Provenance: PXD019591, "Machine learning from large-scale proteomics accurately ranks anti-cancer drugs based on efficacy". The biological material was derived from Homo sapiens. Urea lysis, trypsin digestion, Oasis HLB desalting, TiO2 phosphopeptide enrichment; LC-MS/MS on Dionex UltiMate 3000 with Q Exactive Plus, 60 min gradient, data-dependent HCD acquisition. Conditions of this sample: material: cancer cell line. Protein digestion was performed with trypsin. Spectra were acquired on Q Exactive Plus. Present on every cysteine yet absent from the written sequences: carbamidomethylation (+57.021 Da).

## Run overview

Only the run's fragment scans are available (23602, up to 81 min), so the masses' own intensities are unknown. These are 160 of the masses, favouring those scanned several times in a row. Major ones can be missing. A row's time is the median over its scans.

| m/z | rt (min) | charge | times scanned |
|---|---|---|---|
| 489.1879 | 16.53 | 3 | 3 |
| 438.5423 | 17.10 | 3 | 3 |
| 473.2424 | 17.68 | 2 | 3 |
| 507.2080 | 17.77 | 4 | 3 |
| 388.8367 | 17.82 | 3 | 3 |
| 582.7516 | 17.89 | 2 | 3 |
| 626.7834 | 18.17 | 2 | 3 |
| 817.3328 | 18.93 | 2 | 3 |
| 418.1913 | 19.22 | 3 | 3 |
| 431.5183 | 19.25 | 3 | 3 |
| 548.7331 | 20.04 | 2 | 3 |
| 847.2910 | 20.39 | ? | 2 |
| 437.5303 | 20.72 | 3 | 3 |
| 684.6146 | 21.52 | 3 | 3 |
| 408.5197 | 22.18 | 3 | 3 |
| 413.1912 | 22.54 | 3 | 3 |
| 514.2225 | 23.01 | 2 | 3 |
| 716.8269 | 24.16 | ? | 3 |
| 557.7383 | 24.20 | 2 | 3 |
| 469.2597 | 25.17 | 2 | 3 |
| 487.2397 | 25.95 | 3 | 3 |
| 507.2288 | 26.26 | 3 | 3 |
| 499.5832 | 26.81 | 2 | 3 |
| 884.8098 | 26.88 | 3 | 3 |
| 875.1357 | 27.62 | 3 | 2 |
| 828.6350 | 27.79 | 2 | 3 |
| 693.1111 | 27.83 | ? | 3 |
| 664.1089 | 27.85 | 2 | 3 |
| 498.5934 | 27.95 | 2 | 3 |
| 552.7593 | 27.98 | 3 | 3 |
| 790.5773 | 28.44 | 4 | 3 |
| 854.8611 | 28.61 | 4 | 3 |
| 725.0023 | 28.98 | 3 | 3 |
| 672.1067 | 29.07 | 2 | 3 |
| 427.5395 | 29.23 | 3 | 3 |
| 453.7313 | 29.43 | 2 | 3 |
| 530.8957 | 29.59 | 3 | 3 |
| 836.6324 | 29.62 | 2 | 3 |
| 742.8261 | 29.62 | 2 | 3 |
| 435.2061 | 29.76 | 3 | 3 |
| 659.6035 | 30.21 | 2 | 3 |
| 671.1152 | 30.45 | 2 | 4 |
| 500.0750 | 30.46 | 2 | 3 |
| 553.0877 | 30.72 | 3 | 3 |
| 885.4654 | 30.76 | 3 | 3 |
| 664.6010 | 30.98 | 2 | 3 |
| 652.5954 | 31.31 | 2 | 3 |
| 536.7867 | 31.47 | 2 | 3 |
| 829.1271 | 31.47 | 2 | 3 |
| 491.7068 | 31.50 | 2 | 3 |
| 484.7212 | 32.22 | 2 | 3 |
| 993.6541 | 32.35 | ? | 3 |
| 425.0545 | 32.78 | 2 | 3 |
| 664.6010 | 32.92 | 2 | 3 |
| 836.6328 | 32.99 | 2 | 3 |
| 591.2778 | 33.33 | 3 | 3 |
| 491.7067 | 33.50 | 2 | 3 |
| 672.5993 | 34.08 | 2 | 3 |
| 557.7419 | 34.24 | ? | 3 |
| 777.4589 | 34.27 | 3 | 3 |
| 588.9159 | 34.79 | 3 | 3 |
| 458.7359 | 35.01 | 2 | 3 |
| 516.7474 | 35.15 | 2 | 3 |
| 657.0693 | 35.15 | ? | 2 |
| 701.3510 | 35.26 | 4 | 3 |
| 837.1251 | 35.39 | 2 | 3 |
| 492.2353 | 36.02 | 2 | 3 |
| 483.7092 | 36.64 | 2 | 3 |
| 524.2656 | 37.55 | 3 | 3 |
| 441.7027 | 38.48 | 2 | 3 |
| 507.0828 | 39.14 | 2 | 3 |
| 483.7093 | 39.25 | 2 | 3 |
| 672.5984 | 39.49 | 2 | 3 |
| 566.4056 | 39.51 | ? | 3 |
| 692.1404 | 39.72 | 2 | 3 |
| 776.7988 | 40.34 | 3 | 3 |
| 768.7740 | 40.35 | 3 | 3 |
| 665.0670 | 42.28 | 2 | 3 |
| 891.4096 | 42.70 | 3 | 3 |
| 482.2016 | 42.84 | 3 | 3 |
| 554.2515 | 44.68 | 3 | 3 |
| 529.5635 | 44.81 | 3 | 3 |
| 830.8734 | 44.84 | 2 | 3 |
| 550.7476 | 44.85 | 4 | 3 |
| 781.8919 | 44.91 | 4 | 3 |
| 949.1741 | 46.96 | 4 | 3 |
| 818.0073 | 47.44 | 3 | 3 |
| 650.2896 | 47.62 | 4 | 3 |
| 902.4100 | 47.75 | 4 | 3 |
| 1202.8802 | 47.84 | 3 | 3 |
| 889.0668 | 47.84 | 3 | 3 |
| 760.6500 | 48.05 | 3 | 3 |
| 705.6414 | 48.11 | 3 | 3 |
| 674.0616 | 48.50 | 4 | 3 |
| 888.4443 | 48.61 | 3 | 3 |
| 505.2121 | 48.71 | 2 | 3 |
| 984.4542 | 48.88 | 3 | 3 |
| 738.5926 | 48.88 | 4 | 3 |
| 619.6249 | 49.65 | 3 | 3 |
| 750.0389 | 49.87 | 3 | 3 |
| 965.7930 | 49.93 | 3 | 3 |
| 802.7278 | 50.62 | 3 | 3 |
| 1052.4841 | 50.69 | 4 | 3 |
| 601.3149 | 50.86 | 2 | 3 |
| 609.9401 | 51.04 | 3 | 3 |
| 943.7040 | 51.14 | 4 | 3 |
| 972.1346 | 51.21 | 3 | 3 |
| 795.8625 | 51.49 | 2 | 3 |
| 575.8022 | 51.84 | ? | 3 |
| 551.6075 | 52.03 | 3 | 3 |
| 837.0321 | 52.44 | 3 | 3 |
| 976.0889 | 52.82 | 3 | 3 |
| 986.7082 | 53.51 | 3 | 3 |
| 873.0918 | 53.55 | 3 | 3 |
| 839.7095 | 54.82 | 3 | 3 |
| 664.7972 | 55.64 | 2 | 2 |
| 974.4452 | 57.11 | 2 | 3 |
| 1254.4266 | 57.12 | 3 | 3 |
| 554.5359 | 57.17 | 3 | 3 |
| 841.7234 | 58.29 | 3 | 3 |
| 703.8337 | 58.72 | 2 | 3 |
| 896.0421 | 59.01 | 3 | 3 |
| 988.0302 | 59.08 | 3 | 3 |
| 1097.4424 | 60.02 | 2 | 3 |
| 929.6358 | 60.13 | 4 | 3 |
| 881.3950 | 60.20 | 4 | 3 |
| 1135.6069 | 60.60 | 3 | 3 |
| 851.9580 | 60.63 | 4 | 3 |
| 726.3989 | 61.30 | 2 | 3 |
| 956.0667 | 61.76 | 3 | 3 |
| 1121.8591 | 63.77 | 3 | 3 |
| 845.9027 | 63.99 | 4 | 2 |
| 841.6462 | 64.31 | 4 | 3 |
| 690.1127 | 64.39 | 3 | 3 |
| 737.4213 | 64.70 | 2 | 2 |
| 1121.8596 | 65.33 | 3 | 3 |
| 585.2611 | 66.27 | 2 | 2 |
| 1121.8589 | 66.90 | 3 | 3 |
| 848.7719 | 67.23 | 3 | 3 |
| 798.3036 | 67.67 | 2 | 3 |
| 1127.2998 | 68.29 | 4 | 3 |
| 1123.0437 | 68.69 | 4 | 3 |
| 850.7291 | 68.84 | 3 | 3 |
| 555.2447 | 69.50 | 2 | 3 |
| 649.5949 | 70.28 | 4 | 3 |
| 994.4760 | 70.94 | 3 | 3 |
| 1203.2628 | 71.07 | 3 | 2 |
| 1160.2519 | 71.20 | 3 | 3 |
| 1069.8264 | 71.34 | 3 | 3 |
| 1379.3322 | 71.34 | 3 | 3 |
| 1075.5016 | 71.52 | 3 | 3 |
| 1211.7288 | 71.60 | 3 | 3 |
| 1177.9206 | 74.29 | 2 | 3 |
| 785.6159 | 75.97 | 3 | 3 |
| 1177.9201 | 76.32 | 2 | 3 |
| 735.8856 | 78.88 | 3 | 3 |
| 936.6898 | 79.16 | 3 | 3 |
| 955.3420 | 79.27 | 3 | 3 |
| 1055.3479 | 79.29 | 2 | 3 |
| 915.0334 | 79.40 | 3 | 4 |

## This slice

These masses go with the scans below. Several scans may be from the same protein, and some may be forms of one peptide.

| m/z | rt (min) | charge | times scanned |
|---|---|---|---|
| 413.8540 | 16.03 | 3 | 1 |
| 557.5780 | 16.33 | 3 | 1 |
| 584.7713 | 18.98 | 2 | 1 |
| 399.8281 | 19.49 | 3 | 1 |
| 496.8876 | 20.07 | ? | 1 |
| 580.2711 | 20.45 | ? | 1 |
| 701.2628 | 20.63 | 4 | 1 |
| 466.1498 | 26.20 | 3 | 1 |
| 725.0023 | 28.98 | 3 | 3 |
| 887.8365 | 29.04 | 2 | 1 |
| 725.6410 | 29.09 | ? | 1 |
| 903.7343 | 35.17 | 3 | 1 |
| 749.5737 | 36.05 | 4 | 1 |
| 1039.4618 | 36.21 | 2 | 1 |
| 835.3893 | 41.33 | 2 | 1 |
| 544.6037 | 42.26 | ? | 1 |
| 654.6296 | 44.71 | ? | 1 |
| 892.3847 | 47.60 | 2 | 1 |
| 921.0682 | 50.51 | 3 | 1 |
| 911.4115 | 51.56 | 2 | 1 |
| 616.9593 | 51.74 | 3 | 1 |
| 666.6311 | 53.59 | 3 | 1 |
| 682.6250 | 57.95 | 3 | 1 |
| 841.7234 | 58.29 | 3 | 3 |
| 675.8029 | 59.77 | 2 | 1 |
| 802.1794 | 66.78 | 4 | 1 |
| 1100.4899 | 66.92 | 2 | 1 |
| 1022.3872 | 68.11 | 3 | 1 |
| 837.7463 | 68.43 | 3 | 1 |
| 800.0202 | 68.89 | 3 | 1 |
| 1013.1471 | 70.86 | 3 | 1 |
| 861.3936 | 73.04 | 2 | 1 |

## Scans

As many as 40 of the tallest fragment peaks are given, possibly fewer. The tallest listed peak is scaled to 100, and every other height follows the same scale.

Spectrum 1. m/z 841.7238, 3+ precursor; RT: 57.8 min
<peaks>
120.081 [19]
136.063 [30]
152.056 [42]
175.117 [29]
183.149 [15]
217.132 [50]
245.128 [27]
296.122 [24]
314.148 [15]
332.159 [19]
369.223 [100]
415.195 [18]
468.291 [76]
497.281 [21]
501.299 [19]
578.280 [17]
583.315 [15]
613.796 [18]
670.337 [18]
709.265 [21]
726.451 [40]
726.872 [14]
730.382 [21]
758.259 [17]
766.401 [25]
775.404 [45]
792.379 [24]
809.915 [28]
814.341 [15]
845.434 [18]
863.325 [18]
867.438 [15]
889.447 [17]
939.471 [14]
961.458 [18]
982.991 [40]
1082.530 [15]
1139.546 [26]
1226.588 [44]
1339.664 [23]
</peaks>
Assignments: y1 175.117, y3 369.223, y4 468.291, y5 583.315, y6 730.382, y7 867.438, y9 1082.530, y10 1139.546, y11 1226.588, y11^2 613.796, y12 1339.664, y12^2 670.337, y13^2 726.872, y14^2 775.404, y14-H2O^2 766.401, y15-H3PO4^2 809.915, y16-H3PO4^2 845.434, y18-H3PO4^2 939.471, y19-H3PO4^2 982.991, b3-H2O 296.122, internal PF-CO 217.132, internal PF 245.128, internal SPF-H2O 314.148, internal SPF 332.159, immonium F 120.081
Sequence: ESPFSTSAS[Phospho]PLLSGSQHFDVPPR
Probability: 0.99
Not ruled out: none
Protein: Exportin-1 (XPO1, O14980)

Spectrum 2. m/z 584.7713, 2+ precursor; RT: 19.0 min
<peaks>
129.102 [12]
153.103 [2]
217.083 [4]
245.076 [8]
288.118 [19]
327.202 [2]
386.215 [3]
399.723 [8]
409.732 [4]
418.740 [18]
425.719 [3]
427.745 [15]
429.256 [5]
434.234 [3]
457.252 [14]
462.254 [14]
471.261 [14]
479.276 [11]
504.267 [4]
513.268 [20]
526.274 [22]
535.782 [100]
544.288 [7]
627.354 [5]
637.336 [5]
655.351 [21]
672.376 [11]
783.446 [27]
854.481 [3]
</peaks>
Assignments: b3 386.215, b4 457.252, b6 655.351, b7 783.446, b8 854.481, b8^2 427.745, y2-H3PO4 217.083, y3-H3PO4 288.118, b6-H2O 637.336, b8-H2O^2 418.740, b9-H3PO4^2 462.254, a4 429.256, a6 627.354, p-H3PO4^2 535.782, internal PTK 327.202
Sequence: RTQAPTKAS[Phospho]E
Probability: 0.99
Not ruled out: none
Protein: Large ribosomal subunit protein eL29 (RPL29, P47914)

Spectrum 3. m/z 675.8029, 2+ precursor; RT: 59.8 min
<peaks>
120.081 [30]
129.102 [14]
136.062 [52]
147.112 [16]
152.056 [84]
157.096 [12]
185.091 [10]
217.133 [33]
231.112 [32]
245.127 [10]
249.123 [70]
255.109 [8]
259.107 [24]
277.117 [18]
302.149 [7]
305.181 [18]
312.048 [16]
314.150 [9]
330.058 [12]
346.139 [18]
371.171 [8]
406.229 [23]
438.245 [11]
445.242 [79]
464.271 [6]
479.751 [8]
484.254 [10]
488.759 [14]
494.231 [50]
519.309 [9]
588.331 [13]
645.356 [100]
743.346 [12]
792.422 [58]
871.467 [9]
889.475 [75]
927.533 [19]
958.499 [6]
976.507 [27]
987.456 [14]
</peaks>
Assignments: y1 147.112, y3 305.181, y4 406.229, y5 519.309, y9 987.456, y9^2 494.231, b2 277.117, y1-H2O 129.102, y6-H3PO4 588.331, y7-H3PO4 645.356, y8-H3PO4 792.422, y9-H3PO4 889.475, y9-H3PO4^2 445.242, y10-H3PO4 976.507, y10-H3PO4^2 488.759, b2-H2O 259.107, b3-H2O 346.139, a2 249.123, internal SP-CO 157.096, internal SP 185.091, internal PF-CO 217.133, internal PF 245.127, internal PFG 302.149, immonium F 120.081
Sequence: EFSPFGS[Phospho]ITSAK
Probability: 0.99
Not ruled out: none
Protein: Polyadenylate-binding protein 4 (PABPC4, Q13310)

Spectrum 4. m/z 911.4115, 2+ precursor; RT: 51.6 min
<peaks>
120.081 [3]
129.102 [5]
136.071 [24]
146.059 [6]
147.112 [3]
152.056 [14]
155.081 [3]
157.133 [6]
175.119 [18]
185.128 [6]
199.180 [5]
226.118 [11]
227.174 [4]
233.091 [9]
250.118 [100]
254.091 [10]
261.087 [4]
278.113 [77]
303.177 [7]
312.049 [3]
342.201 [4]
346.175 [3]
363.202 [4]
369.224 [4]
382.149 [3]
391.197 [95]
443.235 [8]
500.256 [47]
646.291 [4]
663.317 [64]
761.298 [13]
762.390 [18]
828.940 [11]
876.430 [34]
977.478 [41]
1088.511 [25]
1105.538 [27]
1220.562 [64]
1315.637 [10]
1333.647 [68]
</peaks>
Assignments: y1 175.119, y2 303.177, y6 761.298, b2 278.113, b3 391.197, y4-H3PO4 443.235, y5-H3PO4 500.256, y6-H3PO4 663.317, y7-H3PO4 762.390, y8-H3PO4 876.430, y9-H3PO4 977.478, y10-H3PO4 1105.538, y11-H3PO4 1220.562, y12-H3PO4 1333.647, b2-NH3 261.087, a2 250.118, a3 363.202, internal IL-CO 199.180, internal IL 227.174, internal ILD 342.201
Sequence: NYILDQTNVYGS[Phospho]AQR
Probability: 0.95
Not ruled out: none
Protein: Heterogeneous nuclear ribonucleoprotein U-like protein 1 (HNRNPUL1, Q9BUJ2)

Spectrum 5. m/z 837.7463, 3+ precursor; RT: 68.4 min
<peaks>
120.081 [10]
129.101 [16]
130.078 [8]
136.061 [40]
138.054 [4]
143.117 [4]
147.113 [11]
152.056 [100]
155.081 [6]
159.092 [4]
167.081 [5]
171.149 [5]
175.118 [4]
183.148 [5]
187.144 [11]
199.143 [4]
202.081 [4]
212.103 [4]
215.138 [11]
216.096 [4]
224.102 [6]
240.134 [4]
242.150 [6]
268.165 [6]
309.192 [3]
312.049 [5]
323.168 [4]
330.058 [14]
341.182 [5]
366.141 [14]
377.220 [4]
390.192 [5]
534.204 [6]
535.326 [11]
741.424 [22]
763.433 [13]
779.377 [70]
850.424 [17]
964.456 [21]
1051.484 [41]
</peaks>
Assignments: y1 147.113, y3 377.220, y7 779.377, y7^2 390.192, y9 964.456, y10 1051.484, b2 199.143, b3 366.141, y1-H2O 129.101, b3-H3PO4 268.165, b6-H3PO4 535.326, b8-H3PO4 763.433, a2 171.149, internal PG 155.081, internal LT-CO 187.144, internal SN 202.081, internal LT 215.138, internal QS 216.096, internal LQ 242.150, internal PSSMM 534.204
Sequence: VVS[Phospho]PGIDLSGLTLQSNAPSSMMVK
Probability: 0.90
Not ruled out: none
Protein: Mothers against decapentaplegic homolog 4 (SMAD4, Q13485)

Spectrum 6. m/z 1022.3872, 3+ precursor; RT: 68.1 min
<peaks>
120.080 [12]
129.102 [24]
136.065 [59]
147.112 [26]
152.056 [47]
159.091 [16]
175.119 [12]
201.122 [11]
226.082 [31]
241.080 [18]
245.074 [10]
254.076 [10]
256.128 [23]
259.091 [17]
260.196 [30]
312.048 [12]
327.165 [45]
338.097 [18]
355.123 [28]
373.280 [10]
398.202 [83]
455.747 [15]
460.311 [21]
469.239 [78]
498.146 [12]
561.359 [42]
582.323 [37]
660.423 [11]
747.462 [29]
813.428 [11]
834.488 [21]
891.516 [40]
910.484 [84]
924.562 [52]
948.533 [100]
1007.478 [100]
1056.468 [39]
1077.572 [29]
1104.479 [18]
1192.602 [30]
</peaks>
Assignments: y1 147.112, y2 260.196, y3 373.280, y4 460.311, y5 561.359, y6 660.423, y7 747.462, y8 834.488, y9 891.516, y10 948.533, y11 1077.572, y12 1192.602, y1-H2O 129.102, b2-H2O 226.082, b3-H2O 355.123, immonium W 159.091
Sequence: ENEEGDTGNWYS[Phospho]S[Phospho]DEDEGGSSVTSILK
Probability: 0.30
Not ruled out: ENEEGDT[Phospho]GNWYS[Phospho]SDEDEGGSSVTSILK 0.20; ENEEGDT[Phospho]GNWYSS[Phospho]DEDEGGSSVTSILK 0.15; ENEEGDTGNWY[Phospho]S[Phospho]SDEDEGGSSVTSILK 0.10
Protein: Zinc finger CCCH domain-containing protein 4 (ZC3H4, Q9UPT8), if the peptide is right

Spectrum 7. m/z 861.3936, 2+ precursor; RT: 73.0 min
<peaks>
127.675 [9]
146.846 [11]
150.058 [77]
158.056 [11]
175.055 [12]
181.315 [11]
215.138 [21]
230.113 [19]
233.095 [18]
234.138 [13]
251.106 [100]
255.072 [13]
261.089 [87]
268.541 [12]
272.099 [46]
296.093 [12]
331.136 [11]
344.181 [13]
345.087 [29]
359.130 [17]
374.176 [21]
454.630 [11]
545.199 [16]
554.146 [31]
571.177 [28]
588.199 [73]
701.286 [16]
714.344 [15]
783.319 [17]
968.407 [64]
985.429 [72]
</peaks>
Assignments: y1 150.058, y2 251.106, b1 158.056, b2 272.099, b3 359.130, b5 588.199, b6 701.286, b9 985.429, y2-H2O 233.095, b2-NH3 255.072, b5-NH3 571.177, b7-NH3 783.319, b9-NH3 968.407, a3 331.136, internal LT 215.138, internal ME 261.089, internal ELT 344.181, internal IME 374.176
Sequence: [Carbamyl]-NNSNDIVNAIMELTM
Probability: 0.80
Not ruled out: none
Protein: Nascent polypeptide-associated complex subunit alpha (NACA, Q13765), if the peptide is right

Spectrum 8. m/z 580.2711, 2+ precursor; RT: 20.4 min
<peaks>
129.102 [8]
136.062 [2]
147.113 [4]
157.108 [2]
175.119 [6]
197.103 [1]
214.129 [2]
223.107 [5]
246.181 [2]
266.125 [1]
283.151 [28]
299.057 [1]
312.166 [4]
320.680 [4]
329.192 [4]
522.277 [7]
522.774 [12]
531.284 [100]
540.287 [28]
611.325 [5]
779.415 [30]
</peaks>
Assignments: y1 175.119, y3 329.192, y6 611.325, y8 779.415, b2 214.129, y1-H2O 157.108, y3-NH3 312.166, b2-NH3 197.103, b3-H3PO4 283.151, p-H3PO4^2 531.284
Sequence: RGS[Phospho]PAPANPGR
Probability: 0.90
Not ruled out: RGS[Phospho]PAAPNPGR 0.05
Protein: Ribosomal protein S6 kinase alpha-4 (RPS6KA4, O75676)

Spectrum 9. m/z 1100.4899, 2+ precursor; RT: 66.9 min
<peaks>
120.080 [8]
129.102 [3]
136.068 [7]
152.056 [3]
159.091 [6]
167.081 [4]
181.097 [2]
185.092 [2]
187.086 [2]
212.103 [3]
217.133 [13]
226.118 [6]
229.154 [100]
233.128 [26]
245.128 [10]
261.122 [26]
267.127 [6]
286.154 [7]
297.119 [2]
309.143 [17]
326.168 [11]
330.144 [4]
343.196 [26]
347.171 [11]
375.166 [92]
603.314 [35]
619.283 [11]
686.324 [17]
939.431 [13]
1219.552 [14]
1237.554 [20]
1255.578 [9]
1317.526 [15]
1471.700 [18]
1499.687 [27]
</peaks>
Assignments: y2 229.154, y3 343.196, y5 603.314, b2 286.154, b5 686.324, y3-NH3 326.168, b8-H2O 939.431, b12-H3PO4 1255.578, b14-H3PO4 1499.687, internal PS-H2O 167.081, internal PS 185.092, internal NP 212.103, internal PF-CO 217.133, internal PY-CO 233.128, internal PF 245.128, internal PY 261.122, internal PYN 375.166, internal PFPYN 619.283, immonium F 120.080, immonium W 159.091
Sequence: VWEDRPSSAGST[Phospho]PFPYNPL
Probability: 0.30
Not ruled out: VWEDRPS[Phospho]SAGSTPFPYNPL 0.25; VWEDRPSS[Phospho]AGSTPFPYNPL 0.20; VWEDRPSSAGS[Phospho]TPFPYNPL 0.15
Protein: Nuclear receptor corepressor 2 (NCOR2, Q9Y618)

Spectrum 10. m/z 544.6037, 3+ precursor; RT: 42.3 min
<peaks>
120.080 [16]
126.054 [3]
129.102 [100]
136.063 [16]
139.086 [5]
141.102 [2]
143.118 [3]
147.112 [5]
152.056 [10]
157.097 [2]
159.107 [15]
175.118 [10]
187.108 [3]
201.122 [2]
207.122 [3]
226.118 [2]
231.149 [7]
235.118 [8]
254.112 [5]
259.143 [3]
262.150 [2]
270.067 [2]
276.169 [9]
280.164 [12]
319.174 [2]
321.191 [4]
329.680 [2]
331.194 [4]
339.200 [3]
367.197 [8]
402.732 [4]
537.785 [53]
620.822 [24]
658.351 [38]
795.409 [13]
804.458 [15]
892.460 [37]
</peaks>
Assignments: y1 175.118, y2 262.150, y3 319.174, y6 658.351, y6^2 329.680, y7 795.409, y8 892.460, b2 276.169, y10-H3PO4^2 537.785, b2-NH3 259.143, internal PH-CO 207.122, internal PH 235.118, immonium F 120.080
Sequence: FKPSS[Phospho]LPHPLEGSR
Probability: 0.55
Not ruled out: FKPS[Phospho]SLPHPLEGSR 0.45
Protein: Opioid growth factor receptor (OGFR, Q9NZT2)

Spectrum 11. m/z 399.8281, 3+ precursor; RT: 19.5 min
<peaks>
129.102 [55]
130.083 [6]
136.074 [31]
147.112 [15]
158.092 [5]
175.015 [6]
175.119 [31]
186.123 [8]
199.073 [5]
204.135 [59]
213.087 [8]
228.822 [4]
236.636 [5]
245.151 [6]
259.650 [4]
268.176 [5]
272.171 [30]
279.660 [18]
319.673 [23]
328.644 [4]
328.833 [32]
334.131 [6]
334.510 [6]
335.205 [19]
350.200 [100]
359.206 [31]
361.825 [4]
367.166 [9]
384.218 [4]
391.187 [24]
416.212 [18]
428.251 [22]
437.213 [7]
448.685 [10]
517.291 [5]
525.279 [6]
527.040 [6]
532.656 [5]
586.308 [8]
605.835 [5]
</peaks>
Assignments: y1 147.112, y2 204.135, y4 416.212, y1-H2O 129.102, y2-H2O 186.123, b2-NH3 268.176, b4-H3PO4 517.291, b7-H3PO4^2 448.685, p-H3PO4^3 367.166, immonium Y 136.074
Sequence: KRS[Phospho]YS[Phospho]PDGK
Probability: 0.80
Not ruled out: KRSY[Phospho]S[Phospho]PDGK 0.15
Protein: Matrin-3 (MATR3, P43243)

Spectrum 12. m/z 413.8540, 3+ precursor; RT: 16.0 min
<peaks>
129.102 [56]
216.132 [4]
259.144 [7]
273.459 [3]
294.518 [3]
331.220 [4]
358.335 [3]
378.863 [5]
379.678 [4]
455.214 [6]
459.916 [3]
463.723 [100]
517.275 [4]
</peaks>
Assignments: y2 331.220, y4 517.275, y4^2 259.144, b2 216.132, y7-H3PO4^2 379.678, y9-H3PO4^2 463.723
Sequence: SKPAGS[Phospho]DGERR
Probability: 0.90
Not ruled out: none
Protein: Heterogeneous nuclear ribonucleoprotein U-like protein 2 (HNRNPUL2, Q1KMD3)

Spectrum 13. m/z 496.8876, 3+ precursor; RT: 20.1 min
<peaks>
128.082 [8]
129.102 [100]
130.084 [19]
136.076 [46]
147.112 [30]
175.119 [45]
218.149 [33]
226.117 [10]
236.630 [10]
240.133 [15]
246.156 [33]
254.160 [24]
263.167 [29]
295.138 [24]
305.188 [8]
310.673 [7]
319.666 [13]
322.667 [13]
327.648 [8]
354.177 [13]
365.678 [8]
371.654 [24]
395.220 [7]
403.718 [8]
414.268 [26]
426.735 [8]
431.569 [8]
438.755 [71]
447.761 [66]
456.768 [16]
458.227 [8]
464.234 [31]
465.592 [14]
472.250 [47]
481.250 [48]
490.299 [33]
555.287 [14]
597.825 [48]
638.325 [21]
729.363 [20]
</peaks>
Assignments: y1 175.119, y2 246.156, y4 472.250, y4^2 236.630, y5-H3PO4 555.287, b2-H2O 240.133, p-H3PO4^3 464.234
Sequence: KEKT[Phospho]PATT[Phospho]PEAR
Probability: 0.65
Not ruled out: KEKTPAT[Phospho]T[Phospho]PEAR 0.25
Protein: THO complex subunit 2 (THOC2, Q8NI27)

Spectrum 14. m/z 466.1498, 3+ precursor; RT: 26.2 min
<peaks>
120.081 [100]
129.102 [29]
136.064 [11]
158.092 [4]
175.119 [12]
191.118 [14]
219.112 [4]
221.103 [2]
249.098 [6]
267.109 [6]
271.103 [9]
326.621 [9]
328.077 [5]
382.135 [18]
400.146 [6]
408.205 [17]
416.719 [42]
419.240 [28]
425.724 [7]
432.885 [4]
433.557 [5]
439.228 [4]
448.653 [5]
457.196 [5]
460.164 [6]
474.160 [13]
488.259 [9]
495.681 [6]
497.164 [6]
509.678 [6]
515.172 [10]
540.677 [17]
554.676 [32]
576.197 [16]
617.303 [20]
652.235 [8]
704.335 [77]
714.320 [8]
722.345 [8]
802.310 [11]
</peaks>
Assignments: y2 271.103, y3 400.146, y4 515.172, y5 652.235, y5^2 326.621, y7^2 448.653, b2 219.112, y3-H2O 382.135, y4-H2O 497.164, y9-H3PO4^2 540.677, y10-H3PO4^2 576.197, a2 191.118, internal EH-H2O 249.098, internal EH 267.109, immonium F 120.081
Sequence: FAS[Phospho]DDEHDEHD
Probability: 0.99
Not ruled out: none
Protein: Lupus La protein (SSB, P05455)

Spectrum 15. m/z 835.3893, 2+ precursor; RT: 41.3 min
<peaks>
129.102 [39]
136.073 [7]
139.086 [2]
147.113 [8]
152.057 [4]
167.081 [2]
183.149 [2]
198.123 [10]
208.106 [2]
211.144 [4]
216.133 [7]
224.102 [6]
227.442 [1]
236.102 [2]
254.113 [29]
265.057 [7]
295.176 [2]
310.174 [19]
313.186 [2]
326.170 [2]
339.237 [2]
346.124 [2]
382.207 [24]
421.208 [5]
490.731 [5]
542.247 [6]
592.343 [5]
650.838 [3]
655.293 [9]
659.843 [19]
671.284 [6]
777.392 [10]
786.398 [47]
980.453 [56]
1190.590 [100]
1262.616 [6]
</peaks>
Assignments: y1 147.113, y2 310.174, y5 655.293, y8 980.453, y8^2 490.731, y10 1190.590, y11^2 659.843, b2 265.057, y1-H2O 129.102, y3-H2O 421.208, y11-H2O^2 650.838, b2-H3PO4 167.081, b3-H3PO4 254.113, b4-H3PO4 382.207, b6-H3PO4 592.343, b12-H3PO4 1262.616, p-H3PO4^2 786.398, internal PL-CO 183.149, internal SK-H2O 198.123, internal PL 211.144, internal SK 216.133, internal PSK-H2O 295.176, internal PSK 313.186, internal PEV 326.170, internal KPL 339.237, internal TDE 346.124, internal PEVTD 542.247, internal PEVTDE 671.284, immonium Y 136.073
Sequence: S[Phospho]PSKPLPEVTDEYK
Probability: 0.98
Not ruled out: none
Protein: Lupus La protein (SSB, P05455)

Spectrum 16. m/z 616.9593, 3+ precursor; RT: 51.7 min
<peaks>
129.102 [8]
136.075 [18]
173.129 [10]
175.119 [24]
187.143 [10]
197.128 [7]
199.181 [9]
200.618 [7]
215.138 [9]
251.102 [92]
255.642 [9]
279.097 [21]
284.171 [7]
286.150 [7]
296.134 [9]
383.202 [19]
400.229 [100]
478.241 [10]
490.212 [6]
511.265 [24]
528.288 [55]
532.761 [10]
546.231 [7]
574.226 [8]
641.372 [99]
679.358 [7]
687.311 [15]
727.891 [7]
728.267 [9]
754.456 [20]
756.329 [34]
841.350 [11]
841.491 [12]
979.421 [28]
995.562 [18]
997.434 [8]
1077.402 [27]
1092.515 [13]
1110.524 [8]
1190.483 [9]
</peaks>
Assignments: y1 175.119, y3 400.229, y3^2 200.618, y4 528.288, y5 641.372, y6 754.456, y7 841.491, y9 995.562, b2 279.097, b5 574.226, b6 687.311, y2-NH3 286.150, y3-NH3 383.202, y4-NH3 511.265, b7-H3PO4 756.329, b10-H3PO4 997.434, b10-H2O 1077.402, b11-H3PO4 1110.524, b11-H2O 1190.483, a2 251.102, a5 546.231, internal ASH 296.134, immonium Y 136.075
Sequence: DYASHLS[Phospho]PGSIIQPQR
Probability: 0.99
Not ruled out: none
Protein: Nuclear receptor corepressor 2 (NCOR2, Q9Y618)

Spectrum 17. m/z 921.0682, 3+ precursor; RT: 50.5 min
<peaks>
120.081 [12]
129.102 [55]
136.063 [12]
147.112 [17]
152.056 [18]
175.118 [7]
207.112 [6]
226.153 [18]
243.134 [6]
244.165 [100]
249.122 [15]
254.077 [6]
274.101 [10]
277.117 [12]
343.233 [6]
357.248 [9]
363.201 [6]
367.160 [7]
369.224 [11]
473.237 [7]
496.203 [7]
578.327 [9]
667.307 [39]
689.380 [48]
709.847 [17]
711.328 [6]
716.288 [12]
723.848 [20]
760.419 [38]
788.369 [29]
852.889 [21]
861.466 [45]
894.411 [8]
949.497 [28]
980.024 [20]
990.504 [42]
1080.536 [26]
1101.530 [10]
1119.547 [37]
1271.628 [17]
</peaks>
Assignments: y1 147.112, y2 244.165, y3 357.248, y7 689.380, y8 760.419, y9 861.466, y10 990.504, y11 1119.547, b3 363.201, b5 578.327, b8 949.497, b9 1080.536, y1-H2O 129.102, y2-H2O 226.153, y11-H2O 1101.530, b12-H3PO4^2 716.288, internal EL 243.134, immonium F 120.081
Sequence: KSFSKEELMS[Phospho]S[Phospho]DLEETAGSTSIPK
Probability: 0.99
Not ruled out: none
Protein: Nucleolar protein 56 (NOP56, O00567)

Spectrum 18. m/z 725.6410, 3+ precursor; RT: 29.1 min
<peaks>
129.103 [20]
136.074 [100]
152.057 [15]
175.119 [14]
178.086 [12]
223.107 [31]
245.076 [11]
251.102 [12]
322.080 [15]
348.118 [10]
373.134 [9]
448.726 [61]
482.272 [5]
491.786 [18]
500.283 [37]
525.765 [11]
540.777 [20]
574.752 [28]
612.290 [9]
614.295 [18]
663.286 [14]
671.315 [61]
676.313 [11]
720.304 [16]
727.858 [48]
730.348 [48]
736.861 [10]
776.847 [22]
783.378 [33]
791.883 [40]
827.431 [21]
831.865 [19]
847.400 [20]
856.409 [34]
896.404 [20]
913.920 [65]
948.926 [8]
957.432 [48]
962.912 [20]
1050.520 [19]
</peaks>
Assignments: y1 175.119, y6 730.348, y11^2 663.286, y12^2 720.304, y13^2 776.847, y16^2 962.912, b2 251.102, y11-H3PO4^2 614.295, y12-H3PO4^2 671.315, y13-H3PO4^2 727.858, y14-H3PO4^2 791.883, y14-H2O^2 831.865, y15-H3PO4^2 856.409, y16-H3PO4^2 913.920, y17-H3PO4^2 957.432, b3-H2O 348.118, a2 223.107, internal DE 245.076, internal DEQ 373.134, immonium Y 136.074
Sequence: YSDEQLNSGRQS[Phospho]PSQNER
Probability: 0.85
Not ruled out: YSDEQLNS[Phospho]GRQSPSQNER 0.15
Protein: Adenomatous polyposis coli protein (APC, P25054)

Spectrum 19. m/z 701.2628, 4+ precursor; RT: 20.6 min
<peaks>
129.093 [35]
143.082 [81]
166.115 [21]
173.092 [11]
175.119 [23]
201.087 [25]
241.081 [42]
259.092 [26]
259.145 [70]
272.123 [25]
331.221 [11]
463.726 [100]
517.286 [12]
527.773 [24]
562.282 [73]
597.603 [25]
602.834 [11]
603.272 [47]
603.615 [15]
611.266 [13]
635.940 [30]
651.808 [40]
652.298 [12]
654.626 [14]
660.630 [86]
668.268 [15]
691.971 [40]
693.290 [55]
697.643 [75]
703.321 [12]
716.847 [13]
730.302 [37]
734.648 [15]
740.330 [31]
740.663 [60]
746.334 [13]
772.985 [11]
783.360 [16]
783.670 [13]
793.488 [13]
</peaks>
Assignments: y1 175.119, y2 331.221, y2^2 166.115, y4 517.286, y4^2 259.145, b2 143.082, b3 272.123, y9-H3PO4^2 463.726, y10-H3PO4^2 527.773, y11-H3PO4^2 611.266, b13-H3PO4^2 693.290
Sequence: AAEEQGDDQDS[Phospho]EKS[Phospho]KPAGS[Phospho]DGERR
Probability: 0.35
Not ruled out: none
Protein: Heterogeneous nuclear ribonucleoprotein U-like protein 2 (HNRNPUL2, Q1KMD3), if the peptide is right

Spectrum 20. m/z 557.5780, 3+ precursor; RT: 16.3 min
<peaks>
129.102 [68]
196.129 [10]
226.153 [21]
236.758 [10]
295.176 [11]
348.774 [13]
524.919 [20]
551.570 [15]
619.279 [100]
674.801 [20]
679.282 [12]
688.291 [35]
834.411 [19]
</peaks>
Assignments: y5 619.279, y7 834.411, b2 226.153, y1-H2O 129.102, b3-H3PO4 295.176, p-H3PO4^3 524.919, p-H2O^3 551.570
Sequence: KPS[Phospho]GSGDQSKPNCTK
Probability: 0.70
Not ruled out: KPSGS[Phospho]GDQSKPNCTK 0.20
Protein: DnaJ homolog subfamily B member 14 (DNAJB14, Q8TBM8)

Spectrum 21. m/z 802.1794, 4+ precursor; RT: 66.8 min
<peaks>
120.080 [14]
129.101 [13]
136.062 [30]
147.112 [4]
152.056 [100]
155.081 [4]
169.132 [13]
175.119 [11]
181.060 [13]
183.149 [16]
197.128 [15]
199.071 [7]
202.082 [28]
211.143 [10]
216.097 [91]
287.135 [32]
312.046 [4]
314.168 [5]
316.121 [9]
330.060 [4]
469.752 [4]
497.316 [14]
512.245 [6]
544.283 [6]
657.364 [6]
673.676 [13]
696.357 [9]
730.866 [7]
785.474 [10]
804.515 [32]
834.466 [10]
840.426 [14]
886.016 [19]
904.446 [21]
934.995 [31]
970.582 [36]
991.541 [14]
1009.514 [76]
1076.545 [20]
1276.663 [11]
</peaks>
Assignments: y1 175.119, y4 497.316, y7 804.515, y15^2 834.466, y17^2 934.995, y18^2 991.541, b2 202.082, b3 316.121, b5 512.245, b7 696.357, y9-H3PO4 970.582, y15-H3PO4^2 785.474, y17-H3PO4^2 886.016, internal SQA 287.135, internal IAE 314.168
Sequence: NSNPVIAELSQAINSGTLLSKPS[Phospho]PPLPPKR
Probability: 0.90
Not ruled out: none
Protein: Phosphatase and actin regulator 4 (PHACTR4, Q8IZ21)

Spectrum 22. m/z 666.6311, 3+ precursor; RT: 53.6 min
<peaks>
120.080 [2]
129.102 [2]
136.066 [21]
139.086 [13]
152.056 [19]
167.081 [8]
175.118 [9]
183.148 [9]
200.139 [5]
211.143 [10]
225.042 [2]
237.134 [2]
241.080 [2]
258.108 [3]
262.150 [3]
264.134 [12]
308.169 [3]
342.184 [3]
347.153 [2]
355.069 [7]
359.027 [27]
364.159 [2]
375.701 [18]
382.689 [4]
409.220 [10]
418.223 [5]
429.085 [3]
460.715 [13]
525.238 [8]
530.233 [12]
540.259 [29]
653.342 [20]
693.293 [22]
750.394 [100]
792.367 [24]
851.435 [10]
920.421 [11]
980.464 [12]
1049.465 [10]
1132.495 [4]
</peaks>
Assignments: y1 175.118, y2 262.150, y3 409.220, y4 540.259, y5 653.342, y6 750.394, y6^2 375.701, y7 851.435, b2-H3PO4 167.081, b3-H3PO4 264.134, b5-H3PO4 530.233, b6-H3PO4 693.293, b6-H3PO4^2 347.153, b7-H3PO4 792.367, b8-H3PO4 920.421, b8-H3PO4^2 460.715, b9-H3PO4 1049.465, b9-H3PO4^2 525.238, internal PL-CO 183.148, internal PL 211.143, internal QE 258.108, internal PLM 342.184, internal PEH 364.159, immonium F 120.080
Sequence: S[Phospho]PPEHYVQETPLMFSR
Probability: 0.99
Not ruled out: none
Protein: Adenomatous polyposis coli protein (APC, P25054)

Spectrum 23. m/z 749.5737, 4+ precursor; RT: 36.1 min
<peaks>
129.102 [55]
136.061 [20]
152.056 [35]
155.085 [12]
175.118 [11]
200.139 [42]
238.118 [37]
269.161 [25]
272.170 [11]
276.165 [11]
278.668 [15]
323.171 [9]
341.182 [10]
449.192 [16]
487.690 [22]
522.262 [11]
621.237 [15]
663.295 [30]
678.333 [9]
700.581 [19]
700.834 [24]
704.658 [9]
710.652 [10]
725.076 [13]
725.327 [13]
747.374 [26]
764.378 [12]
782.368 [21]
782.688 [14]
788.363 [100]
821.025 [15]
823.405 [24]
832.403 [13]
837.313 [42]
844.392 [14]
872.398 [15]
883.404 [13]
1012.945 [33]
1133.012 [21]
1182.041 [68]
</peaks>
Assignments: y1 175.118, y3 449.192, y5 621.237, y7 837.313, y8^2 487.690, y23^3 821.025, b2 200.139, y16-H3PO4^2 883.404, y19-H3PO4^2 1012.945, y23-H3PO4^2 1182.041, b3-H3PO4 269.161, p-H3PO4^4 725.076, internal PAPG 323.171, p-H3PO4^4 M+1 725.327
Sequence: AKS[Phospho]PAPGLASGDRPPSVS[Phospho]SVHSEGDCNR
Probability: 0.30
Not ruled out: AKS[Phospho]PAPGLASGDRPPS[Phospho]VSSVHSEGDCNR 0.30; AKS[Phospho]PAPGLASGDRPPSVSS[Phospho]VHSEGDCNR 0.20
Protein: Nuclear receptor corepressor 2 (NCOR2, Q9Y618)

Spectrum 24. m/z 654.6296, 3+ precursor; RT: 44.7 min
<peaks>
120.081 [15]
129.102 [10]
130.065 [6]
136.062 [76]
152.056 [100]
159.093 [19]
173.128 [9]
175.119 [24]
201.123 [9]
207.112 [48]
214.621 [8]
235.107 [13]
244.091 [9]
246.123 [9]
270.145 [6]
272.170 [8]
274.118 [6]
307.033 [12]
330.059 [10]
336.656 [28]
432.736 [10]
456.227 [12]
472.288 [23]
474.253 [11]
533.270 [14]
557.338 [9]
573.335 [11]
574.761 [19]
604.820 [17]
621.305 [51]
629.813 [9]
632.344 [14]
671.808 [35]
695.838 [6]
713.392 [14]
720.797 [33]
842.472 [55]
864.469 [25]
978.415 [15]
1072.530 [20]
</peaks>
Assignments: y1 175.119, y4 472.288, y5 573.335, y8 864.469, y8^2 432.736, b2 201.123, y9-H3PO4^2 474.253, y13-H3PO4^2 695.838, b3-H2O 270.145, b4-H2O 456.227, a2 173.128, immonium W 159.093
Sequence: LSSWDQAET[Phospho]PGHTPSLR
Probability: 0.90
Not ruled out: none
Protein: Splicing factor 3B subunit 1 (SF3B1, O75533)

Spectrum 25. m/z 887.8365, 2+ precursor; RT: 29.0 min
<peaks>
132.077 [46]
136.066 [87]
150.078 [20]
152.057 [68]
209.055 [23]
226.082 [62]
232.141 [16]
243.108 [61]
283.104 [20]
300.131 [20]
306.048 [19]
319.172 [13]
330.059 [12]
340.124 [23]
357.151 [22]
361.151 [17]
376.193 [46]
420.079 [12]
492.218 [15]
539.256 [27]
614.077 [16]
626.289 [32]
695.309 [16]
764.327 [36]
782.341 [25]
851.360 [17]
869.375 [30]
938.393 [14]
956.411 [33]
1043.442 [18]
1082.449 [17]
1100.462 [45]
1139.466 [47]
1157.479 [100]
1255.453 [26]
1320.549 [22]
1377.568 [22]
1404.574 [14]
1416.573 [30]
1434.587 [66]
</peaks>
Assignments: y2 232.141, y3 319.172, y4 376.193, y5 539.256, y6 626.289, y13 1255.453, b2 243.108, b3 300.131, b4 357.151, y7-H3PO4 695.309, y8-H3PO4 782.341, y9-H3PO4 869.375, y10-H3PO4 956.411, y11-H3PO4 1043.442, y12-H3PO4 1100.462, y13-H3PO4 1157.479, y14-H3PO4 1320.549, y15-H3PO4 1377.568, y16-H3PO4 1434.587, b2-NH3 226.082, b3-NH3 283.104, b4-NH3 340.124
Sequence: NQGGYGGSSSSS[Phospho]SYGSGR
Probability: 0.80
Not ruled out: NQGGYGGSSSS[Phospho]SSYGSGR 0.10
Protein: Heterogeneous nuclear ribonucleoprotein A1 (HNRNPA1, P09651) (or a close relative)

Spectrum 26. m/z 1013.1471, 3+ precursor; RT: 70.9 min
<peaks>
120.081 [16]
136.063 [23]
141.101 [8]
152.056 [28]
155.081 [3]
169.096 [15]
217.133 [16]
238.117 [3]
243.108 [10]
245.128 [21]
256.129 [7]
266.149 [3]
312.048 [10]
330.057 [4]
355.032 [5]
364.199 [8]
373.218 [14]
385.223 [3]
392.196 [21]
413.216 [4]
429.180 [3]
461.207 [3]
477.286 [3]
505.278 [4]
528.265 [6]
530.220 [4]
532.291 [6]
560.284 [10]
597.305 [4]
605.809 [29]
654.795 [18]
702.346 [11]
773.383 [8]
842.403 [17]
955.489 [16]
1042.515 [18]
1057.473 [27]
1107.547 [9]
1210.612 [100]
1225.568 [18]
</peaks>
Assignments: y3 373.218, y6 702.346, y7 773.383, y12^2 654.795, b2 243.108, b4 429.180, b5 530.220, b10 1057.473, b12 1225.568, y8-H3PO4 842.403, y9-H3PO4 955.489, y10-H3PO4 1042.515, y12-H3PO4 1210.612, y12-H3PO4^2 605.809, internal PA-CO 141.101, internal PA 169.096, internal PF-CO 217.133, internal PAS-H2O 238.117, internal PF 245.128, internal PAS 256.129, internal PAP 266.149, internal PFF 392.196, internal PAPF 413.216, internal PFFL 505.278, internal PTTEV 528.265, internal PAPFF 560.284, immonium F 120.081
Sequence: NQGETPTTEVPAPFFLPASLS[Phospho]ANNTPTR
Probability: 0.90
Not ruled out: none
Protein: Cell division cycle protein 23 homolog (CDC23, Q9UJX2)

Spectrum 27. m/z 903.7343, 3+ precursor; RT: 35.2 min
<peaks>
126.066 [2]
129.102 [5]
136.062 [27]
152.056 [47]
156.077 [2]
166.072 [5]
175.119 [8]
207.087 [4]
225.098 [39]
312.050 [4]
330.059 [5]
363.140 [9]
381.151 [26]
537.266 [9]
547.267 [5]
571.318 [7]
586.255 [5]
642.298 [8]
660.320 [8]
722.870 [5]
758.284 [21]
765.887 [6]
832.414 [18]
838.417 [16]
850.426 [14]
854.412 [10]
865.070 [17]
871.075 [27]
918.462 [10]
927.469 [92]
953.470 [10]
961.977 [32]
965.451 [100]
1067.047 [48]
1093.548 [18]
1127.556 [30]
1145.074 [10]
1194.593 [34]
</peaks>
Assignments: y1 175.119, y9 965.451, y10 1093.548, y11 1194.593, y13^2 722.870, y16^2 850.426, y18^2 927.469, b2 225.098, y18-H2O^2 918.462, y19-H3PO4^2 961.977, y21-H3PO4^2 1067.047, b2-H2O 207.087, b4-H3PO4 381.151, b7-H3PO4 758.284, p-H3PO4^3 871.075
Sequence: HSSS[Phospho]PLS[Phospho]PGGPTHLTKPTTTSSSER
Probability: 0.75
Not ruled out: HSS[Phospho]SPLS[Phospho]PGGPTHLTKPTTTSSSER 0.10
Protein: Nuclear receptor corepressor 2 (NCOR2, Q9Y618)

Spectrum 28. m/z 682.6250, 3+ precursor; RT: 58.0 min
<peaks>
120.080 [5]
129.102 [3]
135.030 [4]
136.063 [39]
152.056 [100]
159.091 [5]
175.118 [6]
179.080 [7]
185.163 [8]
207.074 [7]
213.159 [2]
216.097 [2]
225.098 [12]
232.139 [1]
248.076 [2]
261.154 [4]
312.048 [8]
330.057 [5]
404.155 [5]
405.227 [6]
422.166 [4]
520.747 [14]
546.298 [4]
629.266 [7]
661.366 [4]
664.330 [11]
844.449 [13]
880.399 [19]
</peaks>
Assignments: y1 175.118, y3 405.227, y5 664.330, y7 880.399, b2 225.098, b5 629.266, immonium F 120.080, immonium W 159.091
Sequence: SHFEQWGT[Phospho]LTDCVVMR
Probability: 0.85
Not ruled out: none
Protein: Heterogeneous nuclear ribonucleoprotein A1 (HNRNPA1, P09651) (or a close relative)

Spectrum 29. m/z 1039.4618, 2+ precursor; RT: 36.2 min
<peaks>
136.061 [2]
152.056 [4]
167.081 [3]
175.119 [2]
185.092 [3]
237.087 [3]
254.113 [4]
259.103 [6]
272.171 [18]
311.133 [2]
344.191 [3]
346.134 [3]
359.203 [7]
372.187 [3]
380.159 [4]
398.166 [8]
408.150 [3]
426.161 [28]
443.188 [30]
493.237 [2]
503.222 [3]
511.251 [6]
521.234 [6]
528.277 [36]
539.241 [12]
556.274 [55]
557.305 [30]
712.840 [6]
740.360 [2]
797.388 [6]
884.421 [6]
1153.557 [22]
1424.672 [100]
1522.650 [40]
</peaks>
Assignments: y1 175.119, y2 272.171, y3 359.203, y5 557.305, y16 1522.650, b2 185.092, b5 443.188, b6 556.274, b8 740.360, y9-H3PO4 797.388, y10-H3PO4 884.421, y13-H3PO4 1153.557, y16-H3PO4 1424.672, y16-H3PO4^2 712.840, b2-H2O 167.081, b3-H2O 254.113, b4-H2O 311.133, b5-NH3 426.161, b6-NH3 539.241, a6 528.277, internal SGN 259.103, internal SSGN 346.134, internal SGNI 372.187
Sequence: PSSGNIPSSPTASGGGS[Phospho]PTSPR
Probability: 0.95
Not ruled out: none
Protein: Bridging integrator 2 (BIN2, Q9UBW5)

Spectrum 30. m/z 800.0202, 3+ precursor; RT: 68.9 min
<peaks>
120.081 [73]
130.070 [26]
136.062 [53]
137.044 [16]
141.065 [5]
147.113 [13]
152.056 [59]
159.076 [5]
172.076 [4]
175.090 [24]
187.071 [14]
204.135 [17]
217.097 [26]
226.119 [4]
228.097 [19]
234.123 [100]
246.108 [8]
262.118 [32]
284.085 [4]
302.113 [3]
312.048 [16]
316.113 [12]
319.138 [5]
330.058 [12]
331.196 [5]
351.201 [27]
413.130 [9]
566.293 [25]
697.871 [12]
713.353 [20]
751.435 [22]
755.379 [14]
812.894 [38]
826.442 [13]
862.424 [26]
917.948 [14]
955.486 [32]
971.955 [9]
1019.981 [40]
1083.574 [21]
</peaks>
Assignments: y1 147.113, y2 204.135, y3 351.201, y5 566.293, y6 713.353, y7 826.442, y8 955.486, y9 1083.574, b2 262.118, b3 319.138, y12-H3PO4^2 697.871, y13-H3PO4^2 755.379, y14-H3PO4^2 812.894, y15-H3PO4^2 862.424, y18-H3PO4^2 1019.981, b3-NH3 302.113, a2 234.123, internal GE-CO 159.076, internal GE 187.071, internal GEE 316.113, immonium F 120.081
Sequence: NFGEEVDDES[Phospho]LKELFSQFGK
Probability: 0.99
Not ruled out: none
Protein: Polyadenylate-binding protein 4 (PABPC4, Q13310)

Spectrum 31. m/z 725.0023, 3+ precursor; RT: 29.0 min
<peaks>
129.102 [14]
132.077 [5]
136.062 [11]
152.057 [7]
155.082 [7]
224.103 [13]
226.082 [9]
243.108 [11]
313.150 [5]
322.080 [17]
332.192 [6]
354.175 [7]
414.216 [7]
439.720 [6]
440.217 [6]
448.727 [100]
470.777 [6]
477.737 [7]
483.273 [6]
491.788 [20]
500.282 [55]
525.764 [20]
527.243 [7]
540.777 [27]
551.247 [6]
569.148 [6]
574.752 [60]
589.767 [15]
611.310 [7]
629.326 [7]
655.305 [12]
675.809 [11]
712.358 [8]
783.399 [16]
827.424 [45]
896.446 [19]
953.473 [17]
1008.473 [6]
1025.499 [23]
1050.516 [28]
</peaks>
Assignments: no ion series assigned
Sequence: none found

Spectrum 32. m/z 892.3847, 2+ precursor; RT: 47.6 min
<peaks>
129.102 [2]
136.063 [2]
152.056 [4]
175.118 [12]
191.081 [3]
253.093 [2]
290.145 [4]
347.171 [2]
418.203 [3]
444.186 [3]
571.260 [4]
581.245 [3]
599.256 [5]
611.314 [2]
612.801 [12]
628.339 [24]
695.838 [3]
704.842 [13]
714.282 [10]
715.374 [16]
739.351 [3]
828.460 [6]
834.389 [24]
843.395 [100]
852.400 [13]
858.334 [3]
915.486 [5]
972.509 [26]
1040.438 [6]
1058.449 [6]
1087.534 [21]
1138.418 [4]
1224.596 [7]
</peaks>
Assignments: y1 175.118, y2 290.145, y3 418.203, y5 628.339, y6 715.374, y7 828.460, y8 915.486, y9 972.509, y10 1087.534, y11 1224.596, y11^2 612.801, y13^2 704.842, y5-NH3 611.314, y13-H2O^2 695.838, y14-H3PO4^2 739.351, b2-H2O 191.081, b6-H3PO4 599.256, b7-H3PO4 714.282, b9-H3PO4 858.334, b11-H3PO4 1058.449, b11-H2O 1138.418, p-H3PO4^2 843.395, internal HD 253.093
Sequence: [Gln->pyro-Glu]-QPS[Phospho]PSHDGSLSPLQDR
Probability: 0.90
Not ruled out: [Gln->pyro-Glu]-QPSPS[Phospho]HDGSLSPLQDR 0.10
Protein: Protein phosphatase 1 regulatory subunit 14A (PPP1R14A, Q96A00)

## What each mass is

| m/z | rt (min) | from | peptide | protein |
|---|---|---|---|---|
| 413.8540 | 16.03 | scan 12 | SKPAGS[Phospho]DGERR | HNRNPUL2 |
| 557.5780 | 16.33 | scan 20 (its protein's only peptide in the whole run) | KPS[Phospho]GSGDQSKPNCTK (site uncertain) | DNAJB14 (rests on one peptide) |
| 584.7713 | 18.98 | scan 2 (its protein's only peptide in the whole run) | RTQAPTKAS[Phospho]E | RPL29 (rests on one peptide) |
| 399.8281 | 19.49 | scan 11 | KRS[Phospho]YS[Phospho]PDGK (site uncertain) | MATR3 |
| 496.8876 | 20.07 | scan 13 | KEKT[Phospho]PATT[Phospho]PEAR (site uncertain) | THOC2 |
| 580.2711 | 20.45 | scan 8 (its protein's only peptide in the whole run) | RGS[Phospho]PAPANPGR | RPS6KA4 (rests on one peptide) |
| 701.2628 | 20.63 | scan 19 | AAEEQGDDQDS[Phospho]EKS[Phospho]KPAGS[Phospho]DGERR (only a guess) | HNRNPUL2, if the peptide is right |
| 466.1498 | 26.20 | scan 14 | FAS[Phospho]DDEHDEHD | SSB |
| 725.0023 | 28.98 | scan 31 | unlabelled | - |
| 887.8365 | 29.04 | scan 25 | NQGGYGGSSSSS[Phospho]SYGSGR (site uncertain) | HNRNPA1 (or a close relative) |
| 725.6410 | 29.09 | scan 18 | YSDEQLNSGRQS[Phospho]PSQNER (site uncertain) | APC |
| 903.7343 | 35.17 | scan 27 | HSSS[Phospho]PLS[Phospho]PGGPTHLTKPTTTSSSER (site uncertain) | NCOR2 |
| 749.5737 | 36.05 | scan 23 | AKS[Phospho]PAPGLASGDRPPSVS[Phospho]SVHSEGDCNR (site uncertain) | NCOR2 |
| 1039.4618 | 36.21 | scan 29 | PSSGNIPSSPTASGGGS[Phospho]PTSPR | BIN2 |
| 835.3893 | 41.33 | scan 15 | S[Phospho]PSKPLPEVTDEYK | SSB |
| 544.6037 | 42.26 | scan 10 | FKPSS[Phospho]LPHPLEGSR (site uncertain) | OGFR |
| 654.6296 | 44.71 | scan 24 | LSSWDQAET[Phospho]PGHTPSLR | SF3B1 |
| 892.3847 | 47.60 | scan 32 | [Gln->pyro-Glu]-QPS[Phospho]PSHDGSLSPLQDR (site uncertain) | PPP1R14A |
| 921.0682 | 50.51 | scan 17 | KSFSKEELMS[Phospho]S[Phospho]DLEETAGSTSIPK | NOP56 |
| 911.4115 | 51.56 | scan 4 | NYILDQTNVYGS[Phospho]AQR | HNRNPUL1 |
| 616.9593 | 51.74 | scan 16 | DYASHLS[Phospho]PGSIIQPQR | NCOR2 |
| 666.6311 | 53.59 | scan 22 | S[Phospho]PPEHYVQETPLMFSR | APC |
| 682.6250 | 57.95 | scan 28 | SHFEQWGT[Phospho]LTDCVVMR | HNRNPA1 (or a close relative) |
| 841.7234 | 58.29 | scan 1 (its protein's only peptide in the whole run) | ESPFSTSAS[Phospho]PLLSGSQHFDVPPR | XPO1 (rests on one peptide) |
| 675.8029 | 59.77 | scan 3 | EFSPFGS[Phospho]ITSAK | PABPC4 |
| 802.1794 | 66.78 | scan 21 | NSNPVIAELSQAINSGTLLSKPS[Phospho]PPLPPKR | PHACTR4 |
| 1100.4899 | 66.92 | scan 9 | VWEDRPSSAGST[Phospho]PFPYNPL (site uncertain) | NCOR2 |
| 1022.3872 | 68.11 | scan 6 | ENEEGDTGNWYS[Phospho]S[Phospho]DEDEGGSSVTSILK (only a guess) | ZC3H4, if the peptide is right |
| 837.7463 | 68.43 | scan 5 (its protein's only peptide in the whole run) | VVS[Phospho]PGIDLSGLTLQSNAPSSMMVK | SMAD4 (rests on one peptide) |
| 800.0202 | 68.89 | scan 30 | NFGEEVDDES[Phospho]LKELFSQFGK | PABPC4 |
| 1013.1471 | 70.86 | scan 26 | NQGETPTTEVPAPFFLPASLS[Phospho]ANNTPTR | CDC23 |
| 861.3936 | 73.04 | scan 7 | [Carbamyl]-NNSNDIVNAIMELTM (uncertain) | NACA, if the peptide is right |

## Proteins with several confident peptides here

- Scans 3 and 30: 2 peptides of Polyadenylate-binding protein 4 (PABPC4, Q13310). These scans cover residues 197-216 and 313-324 of its 644 residues.
- Scans 9, 16, 23 and 27: 4 peptides of Nuclear receptor corepressor 2 (NCOR2, Q9Y618). These scans cover residues 48-63, 1772-1796, 2411-2438 and 2446-2464 of its 2514 residues.
- Scans 14 and 15: 2 peptides of Lupus La protein (SSB, P05455). These scans cover residues 92-105 and 364-374 of its 408 residues.
- Scans 18 and 22: 2 peptides of Adenomatous polyposis coli protein (APC, P25054). These scans cover residues 1031-1048 and 1371-1386 of its 2843 residues.
- Scans 25 and 28: 2 peptides of Heterogeneous nuclear ribonucleoprotein A1 (HNRNPA1, P09651). These scans cover residues 32-47 and 353-370 of its 372 residues. Each could also come from a close relative.